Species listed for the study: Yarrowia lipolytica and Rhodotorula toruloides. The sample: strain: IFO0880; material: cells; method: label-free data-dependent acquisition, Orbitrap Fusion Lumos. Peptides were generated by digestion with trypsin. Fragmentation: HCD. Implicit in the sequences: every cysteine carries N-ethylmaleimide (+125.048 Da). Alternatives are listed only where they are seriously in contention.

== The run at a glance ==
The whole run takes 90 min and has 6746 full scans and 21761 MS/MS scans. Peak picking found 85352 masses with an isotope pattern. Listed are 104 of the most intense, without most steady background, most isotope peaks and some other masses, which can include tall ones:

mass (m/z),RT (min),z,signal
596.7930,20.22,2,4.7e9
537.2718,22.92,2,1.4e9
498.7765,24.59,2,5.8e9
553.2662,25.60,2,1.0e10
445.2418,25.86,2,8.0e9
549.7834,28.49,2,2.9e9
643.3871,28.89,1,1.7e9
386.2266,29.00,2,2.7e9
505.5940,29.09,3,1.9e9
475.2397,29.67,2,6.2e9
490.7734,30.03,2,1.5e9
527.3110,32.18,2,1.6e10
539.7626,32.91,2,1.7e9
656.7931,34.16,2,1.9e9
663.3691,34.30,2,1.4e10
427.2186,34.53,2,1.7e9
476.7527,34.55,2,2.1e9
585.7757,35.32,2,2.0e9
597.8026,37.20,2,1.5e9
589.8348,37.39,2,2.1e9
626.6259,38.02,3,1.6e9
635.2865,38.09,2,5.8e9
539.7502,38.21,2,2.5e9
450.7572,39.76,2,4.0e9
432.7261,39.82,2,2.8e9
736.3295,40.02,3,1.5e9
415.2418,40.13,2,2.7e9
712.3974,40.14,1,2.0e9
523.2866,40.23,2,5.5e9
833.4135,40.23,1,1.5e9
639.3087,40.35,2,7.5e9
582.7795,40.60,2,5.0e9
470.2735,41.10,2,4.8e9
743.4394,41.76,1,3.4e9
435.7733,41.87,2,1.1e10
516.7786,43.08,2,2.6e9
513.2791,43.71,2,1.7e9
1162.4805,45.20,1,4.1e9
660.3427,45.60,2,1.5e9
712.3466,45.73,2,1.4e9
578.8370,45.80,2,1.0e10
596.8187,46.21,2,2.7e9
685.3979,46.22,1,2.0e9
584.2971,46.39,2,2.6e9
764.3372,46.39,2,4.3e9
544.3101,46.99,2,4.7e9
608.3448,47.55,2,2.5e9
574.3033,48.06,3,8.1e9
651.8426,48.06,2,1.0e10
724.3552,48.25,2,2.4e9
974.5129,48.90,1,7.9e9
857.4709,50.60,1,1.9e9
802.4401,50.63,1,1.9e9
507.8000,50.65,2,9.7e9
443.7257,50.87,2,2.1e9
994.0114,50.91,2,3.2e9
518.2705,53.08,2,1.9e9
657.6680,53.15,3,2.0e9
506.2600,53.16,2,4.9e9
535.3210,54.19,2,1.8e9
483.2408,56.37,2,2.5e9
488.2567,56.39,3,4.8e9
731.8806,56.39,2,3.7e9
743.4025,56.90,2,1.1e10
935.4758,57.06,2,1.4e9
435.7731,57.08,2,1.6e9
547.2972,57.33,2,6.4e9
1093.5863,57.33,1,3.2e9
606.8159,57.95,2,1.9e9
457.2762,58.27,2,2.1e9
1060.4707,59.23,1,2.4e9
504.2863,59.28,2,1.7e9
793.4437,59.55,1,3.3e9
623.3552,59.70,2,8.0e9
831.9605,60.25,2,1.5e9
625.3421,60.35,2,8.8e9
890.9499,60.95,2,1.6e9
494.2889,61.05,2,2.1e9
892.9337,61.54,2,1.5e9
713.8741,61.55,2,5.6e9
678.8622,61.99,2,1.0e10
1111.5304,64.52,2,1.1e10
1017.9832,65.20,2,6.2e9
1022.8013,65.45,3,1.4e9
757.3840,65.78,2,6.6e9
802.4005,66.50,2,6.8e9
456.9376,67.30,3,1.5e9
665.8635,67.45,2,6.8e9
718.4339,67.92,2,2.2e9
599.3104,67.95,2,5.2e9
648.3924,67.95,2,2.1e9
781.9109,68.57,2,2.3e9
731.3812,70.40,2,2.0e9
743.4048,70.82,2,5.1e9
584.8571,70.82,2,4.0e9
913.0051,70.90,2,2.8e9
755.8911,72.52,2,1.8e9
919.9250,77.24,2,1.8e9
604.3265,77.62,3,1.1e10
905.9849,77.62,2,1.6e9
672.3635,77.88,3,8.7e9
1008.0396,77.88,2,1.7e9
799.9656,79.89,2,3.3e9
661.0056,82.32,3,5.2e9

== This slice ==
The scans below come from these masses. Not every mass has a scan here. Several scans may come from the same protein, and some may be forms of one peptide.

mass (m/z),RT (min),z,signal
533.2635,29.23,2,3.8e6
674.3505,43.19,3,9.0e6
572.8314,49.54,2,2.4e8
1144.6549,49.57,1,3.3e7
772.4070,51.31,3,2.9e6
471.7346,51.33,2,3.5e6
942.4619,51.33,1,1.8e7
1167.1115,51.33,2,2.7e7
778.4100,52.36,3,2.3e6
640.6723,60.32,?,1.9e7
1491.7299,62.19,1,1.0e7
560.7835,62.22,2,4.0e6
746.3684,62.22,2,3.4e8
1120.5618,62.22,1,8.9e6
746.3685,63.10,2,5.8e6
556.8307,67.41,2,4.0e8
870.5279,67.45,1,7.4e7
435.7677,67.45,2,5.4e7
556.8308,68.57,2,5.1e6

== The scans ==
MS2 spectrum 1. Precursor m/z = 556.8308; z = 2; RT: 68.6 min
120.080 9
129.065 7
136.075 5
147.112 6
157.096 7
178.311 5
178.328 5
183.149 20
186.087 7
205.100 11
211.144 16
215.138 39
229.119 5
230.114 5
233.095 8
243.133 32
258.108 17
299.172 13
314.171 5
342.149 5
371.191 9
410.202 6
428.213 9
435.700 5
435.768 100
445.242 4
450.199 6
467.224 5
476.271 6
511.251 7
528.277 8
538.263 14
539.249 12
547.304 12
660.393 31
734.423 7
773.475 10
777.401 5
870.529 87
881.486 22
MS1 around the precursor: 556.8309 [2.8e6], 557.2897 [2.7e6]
Assignment: IEPILASLEK
Assignment confidence: high
Other contenders: none
Protein: Eukaryotic translation initiation factor 3 subunit A (TIF32, A0A2T0A436)
Assigned peaks:
  435.768 y(8)²⁺
  870.529 y(8)
  215.138 a(2)
  243.133 b(2)
  660.393 y(6)
  183.149 int. PI-CO
  211.144 int. PI
  547.304 y(5)
  773.475 y(7)
  147.112 y(1)
  476.271 y(4)

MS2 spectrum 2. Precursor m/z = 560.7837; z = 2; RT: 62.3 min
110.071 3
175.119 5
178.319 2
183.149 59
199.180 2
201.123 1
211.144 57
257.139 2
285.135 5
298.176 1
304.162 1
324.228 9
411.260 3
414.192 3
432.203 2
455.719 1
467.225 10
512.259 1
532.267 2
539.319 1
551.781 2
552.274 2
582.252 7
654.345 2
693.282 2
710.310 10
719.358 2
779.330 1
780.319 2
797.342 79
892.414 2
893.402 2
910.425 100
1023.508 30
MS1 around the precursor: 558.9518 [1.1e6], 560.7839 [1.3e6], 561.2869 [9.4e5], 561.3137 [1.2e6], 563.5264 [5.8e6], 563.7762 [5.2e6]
Assignment: PLISQDYER
Assignment confidence: high
Other contenders: none
Protein: Eukaryotic translation initiation factor 3 subunit A (TIF32, A0A2T0A436)
Assigned peaks:
  910.425 y(7)
  797.342 y(6)
  183.149 a(2)
  211.144 b(2)
  1023.508 y(8)
  467.225 y(3)
  710.310 y(5)
  324.228 b(3)
  582.252 y(4)
  175.119 y(1)
  411.260 b(4)
  551.781 prec-H2O²⁺
  654.345 b(6)
  893.402 y(7)-NH3
  892.414 y(7)-H2O
  552.274 prec-NH3²⁺
  780.319 y(6)-NH3
  693.282 y(5)-NH3
  779.330 y(6)-H2O
  455.719 y(7)²⁺
  304.162 y(2)
  201.123 int. IS
  512.259 y(8)²⁺
  539.319 b(5)

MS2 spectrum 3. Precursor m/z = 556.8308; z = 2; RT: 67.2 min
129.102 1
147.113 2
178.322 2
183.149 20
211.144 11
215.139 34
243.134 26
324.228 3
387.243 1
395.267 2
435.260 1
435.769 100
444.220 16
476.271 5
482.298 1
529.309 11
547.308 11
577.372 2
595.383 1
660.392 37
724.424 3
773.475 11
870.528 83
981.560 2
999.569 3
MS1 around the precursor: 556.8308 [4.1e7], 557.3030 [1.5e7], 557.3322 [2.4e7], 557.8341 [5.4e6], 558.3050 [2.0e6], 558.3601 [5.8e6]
The same precursor as scan 1. Recurring here: scan 1's b(2), y(1), y(4), y(5), y(6), y(7), y(8) and y(8)²⁺.
Assignment: IEPILASLEK
Assignment confidence: high
Other contenders: none
Protein: Eukaryotic translation initiation factor 3 subunit A (TIF32, A0A2T0A436)
Assigned peaks:
  435.769 y(8)²⁺
  870.528 y(8)
  660.392 y(6)
  215.139 a(2)
  243.134 b(2)
  183.149 int. PI-CO
  211.144 int. PI
  547.308 y(5)
  773.475 y(7)
  476.271 y(4)
  324.228 int. PIL
  999.569 y(9)
  724.424 b(7)
  147.113 y(1)
  395.267 int. PILA
  981.560 y(9)-H2O
  482.298 int. PILAS
  595.383 int. PILASL
  435.260 b(4)-H2O
  129.102 y(1)-H2O
  387.243 y(7)²⁺

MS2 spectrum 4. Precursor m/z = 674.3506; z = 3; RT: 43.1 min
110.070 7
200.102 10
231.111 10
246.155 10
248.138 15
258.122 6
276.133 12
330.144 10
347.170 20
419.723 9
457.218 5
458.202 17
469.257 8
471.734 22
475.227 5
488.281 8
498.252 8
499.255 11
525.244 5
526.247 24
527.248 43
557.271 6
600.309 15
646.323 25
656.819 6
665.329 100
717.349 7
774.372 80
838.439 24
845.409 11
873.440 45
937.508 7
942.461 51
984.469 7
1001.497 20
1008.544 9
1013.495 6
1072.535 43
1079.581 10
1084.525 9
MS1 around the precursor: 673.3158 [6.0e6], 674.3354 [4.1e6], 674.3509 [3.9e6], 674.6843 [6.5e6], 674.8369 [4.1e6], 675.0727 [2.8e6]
Assignment: TLHSTLNAVAAPGSTPADAAR
Assignment confidence: fairly high
Other contenders: none
Protein: Eukaryotic translation initiation factor 3 subunit A (TIF32, A0A2T0A436)
Assigned peaks:
  942.461 y(10)
  838.439 b(8)
  471.734 y(10)²⁺
  600.309 y(6)
  845.409 y(9)
  1079.581 b(11)
  246.155 y(2)
  1008.544 b(10)
  1084.525 y(12)
  419.723 b(8)²⁺
  469.257 b(9)²⁺
  498.252 y(11)-H2O²⁺
  937.508 b(9)
  110.070 immonium H
  1013.495 y(11)

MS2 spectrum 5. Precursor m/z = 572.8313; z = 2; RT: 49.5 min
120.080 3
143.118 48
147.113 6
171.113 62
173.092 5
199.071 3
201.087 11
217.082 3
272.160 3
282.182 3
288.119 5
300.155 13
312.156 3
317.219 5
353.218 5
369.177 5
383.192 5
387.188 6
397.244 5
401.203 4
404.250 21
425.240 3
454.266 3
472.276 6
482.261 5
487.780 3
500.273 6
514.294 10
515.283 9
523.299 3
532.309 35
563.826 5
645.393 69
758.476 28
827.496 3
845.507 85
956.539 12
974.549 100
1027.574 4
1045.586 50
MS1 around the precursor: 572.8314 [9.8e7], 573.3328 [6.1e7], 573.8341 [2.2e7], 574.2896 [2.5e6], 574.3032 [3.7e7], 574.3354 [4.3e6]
Assignment: VAESLIQSGLK
Assignment confidence: high
Other contenders: none
Protein: Eukaryotic translation initiation factor 3 subunit A (TIF32, A0A2T0A436)
Assigned peaks:
  974.549 y(9)
  845.507 y(8)
  645.393 y(6)
  171.113 b(2)
  1045.586 y(10)
  143.118 a(2)
  532.309 y(5)
  758.476 y(7)
  404.250 y(4)
  300.155 b(3)
  956.539 y(9)-H2O
  201.087 int. AE
  514.294 y(5)-H2O
  515.283 y(5)-NH3
  500.273 b(5)
  387.188 b(4)
  147.113 y(1)
  472.276 a(5)
  482.261 b(5)-H2O
  317.219 y(3)
  563.826 prec-H2O²⁺
  369.177 b(4)-H2O
  173.092 int. AE-CO
  288.119 int. AES
  401.203 int. AESL
  1027.574 y(10)-H2O
  487.780 y(9)²⁺
  217.082 int. ES
  827.496 y(8)-H2O
  199.071 int. ES-H2O
  523.299 y(10)²⁺
  272.160 a(3)

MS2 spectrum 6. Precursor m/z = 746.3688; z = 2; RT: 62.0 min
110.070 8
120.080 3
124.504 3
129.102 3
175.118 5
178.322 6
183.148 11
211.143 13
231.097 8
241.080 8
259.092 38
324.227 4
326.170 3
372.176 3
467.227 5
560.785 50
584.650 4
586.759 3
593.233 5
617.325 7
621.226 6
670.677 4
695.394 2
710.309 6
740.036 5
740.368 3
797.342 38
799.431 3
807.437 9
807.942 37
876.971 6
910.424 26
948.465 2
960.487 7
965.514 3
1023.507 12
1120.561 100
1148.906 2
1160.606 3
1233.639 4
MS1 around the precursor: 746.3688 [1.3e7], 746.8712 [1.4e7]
Compared with scan 2, this peptide measures about 371.17 Da heavier. The two peak together, so the shorter may have broken off the longer in the ion source. Shared peaks include scan 2's y(1), y(3), y(5), y(6), y(7) and y(8). Shifted by that mass: that scan's b(3) to 695.394 (b(6) here).
Assignment: EEIPLISQDYER
Assignment confidence: high
Other contenders: none
Protein: Eukaryotic translation initiation factor 3 subunit A (TIF32, A0A2T0A436)
Assigned peaks:
  1120.561 y(9)
  560.785 y(9)²⁺
  797.342 y(6)
  259.092 b(2)
  910.424 y(7)
  211.143 int. IP
  1023.507 y(8)
  183.148 int. IP-CO
  241.080 b(2)-H2O
  231.097 a(2)
  617.325 y(10)²⁺
  710.309 y(5)
  175.118 y(1)
  467.227 y(3)
  1233.639 y(10)
  324.227 int. IPL
  372.176 b(3)
  695.394 b(6)

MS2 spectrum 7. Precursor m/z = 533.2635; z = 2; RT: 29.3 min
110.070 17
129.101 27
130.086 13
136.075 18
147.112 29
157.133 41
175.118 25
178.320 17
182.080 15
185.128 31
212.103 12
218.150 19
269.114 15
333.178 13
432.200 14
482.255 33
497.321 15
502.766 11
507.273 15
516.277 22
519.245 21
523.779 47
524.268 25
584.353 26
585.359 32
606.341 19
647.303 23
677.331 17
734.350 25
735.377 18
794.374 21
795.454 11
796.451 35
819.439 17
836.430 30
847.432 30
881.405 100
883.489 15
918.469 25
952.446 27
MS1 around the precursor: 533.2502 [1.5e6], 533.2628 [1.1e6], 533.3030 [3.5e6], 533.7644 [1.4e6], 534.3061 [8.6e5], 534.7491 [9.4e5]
Assignment: LASFQADGEK
Assignment confidence: high
Other contenders: none
Protein: Eukaryotic translation initiation factor 3 subunit A (TIF32, A0A2T0A436)
Assigned peaks:
  881.405 y(8)
  157.133 a(2)
  185.128 b(2)
  147.112 y(1)
  952.446 y(9)
  129.101 y(1)-H2O
  524.268 prec-H2O²⁺
  647.303 y(6)
  519.245 y(5)
  794.374 y(7)
  432.200 y(8)-H2O²⁺
  333.178 y(3)
  130.086 y(1)-NH3
Likely co-fragmented peptide: RIEYDGIAK, 2+, precursor 532.79. Ions: y(2) 218.150, b(5) 677.331, b(6) 734.350, b(7) 847.432, b(8) 918.469

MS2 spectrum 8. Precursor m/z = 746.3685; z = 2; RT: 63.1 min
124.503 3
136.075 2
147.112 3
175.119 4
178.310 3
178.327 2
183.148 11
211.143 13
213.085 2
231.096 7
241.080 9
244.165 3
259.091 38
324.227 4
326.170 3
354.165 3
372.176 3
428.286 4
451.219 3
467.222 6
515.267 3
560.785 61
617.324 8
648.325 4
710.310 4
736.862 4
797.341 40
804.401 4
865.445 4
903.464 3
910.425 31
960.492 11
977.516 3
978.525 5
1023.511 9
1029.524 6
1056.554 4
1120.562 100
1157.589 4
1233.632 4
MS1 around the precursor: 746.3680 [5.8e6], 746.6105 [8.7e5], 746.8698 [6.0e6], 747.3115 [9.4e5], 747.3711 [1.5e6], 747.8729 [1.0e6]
Same precursor as scan 6. Recurring here: scan 6's y(3), y(5), y(6), y(7), y(8), y(9), y(9)²⁺ and y(10)²⁺.
Assignment: EEIPLISQDYER
Assignment confidence: high
Other contenders: none
Protein: Eukaryotic translation initiation factor 3 subunit A (TIF32, A0A2T0A436)
Assigned peaks:
  1120.562 y(9)
  560.785 y(9)²⁺
  797.341 y(6)
  259.091 b(2)
  910.425 y(7)
  211.143 int. IP
  183.148 int. IP-CO
  241.080 b(2)-H2O
  1023.511 y(8)
  617.324 y(10)²⁺
  231.096 a(2)
  467.222 y(3)
  324.227 int. IPL
  710.310 y(5)
  175.119 y(1)
  451.219 b(4)-H2O
  372.176 b(3)
  354.165 b(3)-H2O
  136.075 immonium Y

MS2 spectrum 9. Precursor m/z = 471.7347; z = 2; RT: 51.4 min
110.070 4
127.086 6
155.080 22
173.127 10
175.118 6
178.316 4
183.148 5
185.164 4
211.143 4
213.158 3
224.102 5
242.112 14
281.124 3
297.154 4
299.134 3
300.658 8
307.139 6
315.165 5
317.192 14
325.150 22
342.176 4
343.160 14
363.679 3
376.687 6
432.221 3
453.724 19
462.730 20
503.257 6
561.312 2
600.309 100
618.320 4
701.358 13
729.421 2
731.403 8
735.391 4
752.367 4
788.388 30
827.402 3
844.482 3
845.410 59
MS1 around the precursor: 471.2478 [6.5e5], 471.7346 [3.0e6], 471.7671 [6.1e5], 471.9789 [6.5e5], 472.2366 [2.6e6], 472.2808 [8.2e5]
Assignment: PGSTPADAAR
Assignment confidence: high
Other contenders: none
Protein: Eukaryotic translation initiation factor 3 subunit A (TIF32, A0A2T0A436)
Assigned peaks:
  600.309 y(6)
  845.410 y(9)
  788.388 y(8)
  325.150 b(4)-H2O
  155.080 b(2)
  462.730 prec-H2O²⁺
  242.112 b(3)
  343.160 b(4)
  317.192 y(3)
  701.358 y(7)
  300.658 y(6)²⁺
  175.118 y(1)
  127.086 a(2)
  503.257 y(5)
  224.102 b(3)-H2O
  315.165 a(4)
  342.176 y(7)-H2O²⁺
  432.221 y(4)
  827.402 y(9)-H2O

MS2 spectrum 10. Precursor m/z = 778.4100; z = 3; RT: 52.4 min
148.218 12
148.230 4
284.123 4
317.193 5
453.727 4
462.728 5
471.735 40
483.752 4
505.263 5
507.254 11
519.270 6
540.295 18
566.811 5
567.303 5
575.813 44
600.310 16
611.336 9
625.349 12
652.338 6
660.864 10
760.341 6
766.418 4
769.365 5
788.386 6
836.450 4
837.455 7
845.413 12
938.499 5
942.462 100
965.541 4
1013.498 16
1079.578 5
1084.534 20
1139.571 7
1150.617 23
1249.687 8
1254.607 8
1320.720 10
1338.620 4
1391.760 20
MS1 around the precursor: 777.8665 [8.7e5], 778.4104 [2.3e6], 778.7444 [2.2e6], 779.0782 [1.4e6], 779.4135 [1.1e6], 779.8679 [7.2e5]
Compared with scan 4, the neutral mass is about 312.18 Da heavier. Shared peaks include that scan's y(6), y(9), y(10), y(10)²⁺, y(11) and y(12). Shifted by that mass, divided by the ion's charge: that scan's b(8) to 1150.617 (b(11) here), b(8)²⁺ to 575.813 (b(11)²⁺ here), b(9) to 1249.687 (b(12) here), b(9)²⁺ to 625.349 (b(12)²⁺ here), b(10) to 1320.720 (b(13) here).
Assignment: LAQTLHSTLNAVAAPGSTPADAAR
Assignment confidence: fairly high
Other contenders: none
Protein: Eukaryotic translation initiation factor 3 subunit A (TIF32, A0A2T0A436)
Assigned peaks:
  942.462 y(10)
  575.813 b(11)²⁺
  471.735 y(10)²⁺
  1150.617 b(11)
  1084.534 y(12)
  1391.760 b(14)
  540.295 b(10)²⁺
  600.310 y(6)
  1013.498 y(11)
  845.413 y(9)
  625.349 b(12)²⁺
  507.254 y(11)²⁺
  1320.720 b(13)
  660.864 b(13)²⁺
  1249.687 b(12)
  788.386 y(8)
  566.811 b(11)-H2O²⁺
  462.728 y(10)-H2O²⁺
  1079.578 b(10)
  317.193 y(3)
  567.303 b(11)-NH3²⁺
  965.541 b(9)
  284.123 int. PAD

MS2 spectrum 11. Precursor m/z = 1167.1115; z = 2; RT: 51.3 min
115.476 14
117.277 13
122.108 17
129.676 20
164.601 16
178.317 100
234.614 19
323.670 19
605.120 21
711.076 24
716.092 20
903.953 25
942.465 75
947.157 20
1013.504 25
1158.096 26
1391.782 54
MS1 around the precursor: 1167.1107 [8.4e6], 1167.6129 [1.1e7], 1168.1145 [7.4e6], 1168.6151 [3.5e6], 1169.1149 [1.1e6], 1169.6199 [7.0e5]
The same neutral mass as scan 10, at another charge. The peaks in common include scan 10's b(14), y(10) and y(11).
Assignment: LAQTLHSTLNAVAAPGSTPADAAR
Assignment confidence: low
Other contenders: none
Protein: Eukaryotic translation initiation factor 3 subunit A (TIF32, A0A2T0A436), if the peptide is right
Assigned peaks:
  942.465 y(10)
  1391.782 b(14)
  1158.096 prec-H2O²⁺
  1013.504 y(11)
  903.953 y(19)²⁺

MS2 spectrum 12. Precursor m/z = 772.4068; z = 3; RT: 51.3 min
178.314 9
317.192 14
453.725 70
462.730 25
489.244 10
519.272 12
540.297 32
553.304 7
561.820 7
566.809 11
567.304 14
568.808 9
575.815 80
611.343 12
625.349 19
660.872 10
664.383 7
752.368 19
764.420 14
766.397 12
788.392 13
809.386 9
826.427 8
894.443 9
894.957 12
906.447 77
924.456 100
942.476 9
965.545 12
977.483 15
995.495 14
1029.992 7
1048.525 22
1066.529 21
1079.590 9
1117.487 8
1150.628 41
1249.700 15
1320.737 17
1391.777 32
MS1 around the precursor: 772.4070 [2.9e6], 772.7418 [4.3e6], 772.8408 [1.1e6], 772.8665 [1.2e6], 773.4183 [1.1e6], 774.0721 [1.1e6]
Assignment: LAQTLHSTLNAVAAPGST[Dehydrated]PADAAR
Assignment confidence: very low
Other contenders: LAQTLHSTLNAVAAPGSTPAD[Dehydrated]AAR (very low); LAQTLHSTLNAVAAPGS[Dehydrated]TPADAAR (very low)
Localization is not certain.
Protein: Eukaryotic translation initiation factor 3 subunit A (TIF32, A0A2T0A436), if the peptide is right
Assigned peaks for the first candidate:
  924.456 y(10)
  575.815 b(11)²⁺
  906.447 y(10)-H2O
  453.725 y(10)-H2O²⁺
  1150.628 b(11)
  540.297 b(10)²⁺
  1391.777 b(14)
  462.730 y(10)²⁺
  1048.525 y(12)-H2O
  1066.529 y(12)
  625.349 b(12)²⁺
  752.368 y(8)-H2O
  1320.737 b(13)
  977.483 y(11)-H2O
  1249.700 b(12)
  995.495 y(11)
  567.304 b(11)-NH3²⁺
  317.192 y(3)
  764.420 b(16)-H2O²⁺
  894.957 y(19)²⁺
  766.397 prec-H2O³⁺
  965.545 b(9)
  566.809 b(11)-H2O²⁺
  660.872 b(13)²⁺
  489.244 y(11)-H2O²⁺
  809.386 y(9)-H2O
  1079.590 b(10)
  826.427 y(18)²⁺
  664.383 b(6)

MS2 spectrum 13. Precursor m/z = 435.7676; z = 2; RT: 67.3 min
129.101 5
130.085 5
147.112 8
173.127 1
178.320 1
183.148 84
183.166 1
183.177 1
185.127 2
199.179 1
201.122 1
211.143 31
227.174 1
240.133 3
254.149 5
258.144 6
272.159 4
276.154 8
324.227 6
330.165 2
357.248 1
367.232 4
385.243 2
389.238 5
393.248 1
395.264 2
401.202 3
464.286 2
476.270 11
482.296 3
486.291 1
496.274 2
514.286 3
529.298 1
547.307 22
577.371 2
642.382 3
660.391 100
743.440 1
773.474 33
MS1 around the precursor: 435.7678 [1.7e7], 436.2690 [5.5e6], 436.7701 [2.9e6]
Relative to scan 1, the neutral mass is about 242.13 Da lighter. Shared peaks include scan 1's y(1), y(4), y(5), y(6) and y(7).
Assignment: PILASLEK
Assignment confidence: high
Other contenders: none
Protein: Eukaryotic translation initiation factor 3 subunit A (TIF32, A0A2T0A436)
Assigned peaks:
  660.391 y(6)
  183.148 a(2)
  773.474 y(7)
  211.143 b(2)
  547.307 y(5)
  476.270 y(4)
  147.112 y(1)
  276.154 y(2)
  324.227 b(3)
  258.144 y(2)-H2O
  129.101 y(1)-H2O
  254.149 int. LAS-H2O
  389.238 y(3)
  130.085 y(1)-NH3
  272.159 int. LAS
  401.202 int. ASLE
  482.296 b(5)
  642.382 y(6)-H2O
  395.264 b(4)
  385.243 int. ILAS
  330.165 int. SLE
  464.286 b(5)-H2O
  577.371 b(6)-H2O
  185.127 int. LA
  201.122 int. SL
  529.298 y(5)-H2O
  199.179 int. IL-CO
  227.174 int. IL
  173.127 int. SL-CO

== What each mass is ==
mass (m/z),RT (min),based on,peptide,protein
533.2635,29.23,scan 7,LASFQADGEK,TIF32
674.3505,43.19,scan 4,TLHSTLNAVAAPGSTPADAAR,TIF32
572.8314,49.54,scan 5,VAESLIQSGLK,TIF32
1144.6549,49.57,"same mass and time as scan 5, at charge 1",VAESLIQSGLK,TIF32
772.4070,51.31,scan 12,LAQTLHSTLNAVAAPGST[Dehydrated]PADAAR (only a guess),"TIF32, if the peptide is right"
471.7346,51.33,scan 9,PGSTPADAAR,TIF32
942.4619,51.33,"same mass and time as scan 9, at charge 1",PGSTPADAAR,TIF32
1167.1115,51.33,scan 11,LAQTLHSTLNAVAAPGSTPADAAR (uncertain),"TIF32, if the peptide is right"
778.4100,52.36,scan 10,LAQTLHSTLNAVAAPGSTPADAAR,TIF32
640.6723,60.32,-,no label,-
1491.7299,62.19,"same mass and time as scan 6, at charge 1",EEIPLISQDYER,TIF32
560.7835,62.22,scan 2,PLISQDYER,TIF32
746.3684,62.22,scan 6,EEIPLISQDYER,TIF32
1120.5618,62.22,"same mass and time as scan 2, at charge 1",PLISQDYER,TIF32
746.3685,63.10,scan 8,EEIPLISQDYER,TIF32
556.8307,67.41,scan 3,IEPILASLEK,TIF32
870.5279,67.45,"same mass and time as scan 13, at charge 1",PILASLEK,TIF32
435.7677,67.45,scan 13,PILASLEK,TIF32
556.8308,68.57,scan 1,IEPILASLEK,TIF32

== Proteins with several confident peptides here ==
- Scans 1, 2, 3, 4, 5, 6, 7, 8, 9, 10 and 13: 9 peptides of Eukaryotic translation initiation factor 3 subunit A (TIF32, A0A2T0A436). These scans cover residues 420-429, 467-476, 549-572, 664-674 and 724-735 of its 1070 residues. Scans 11 and 12 may belong here too.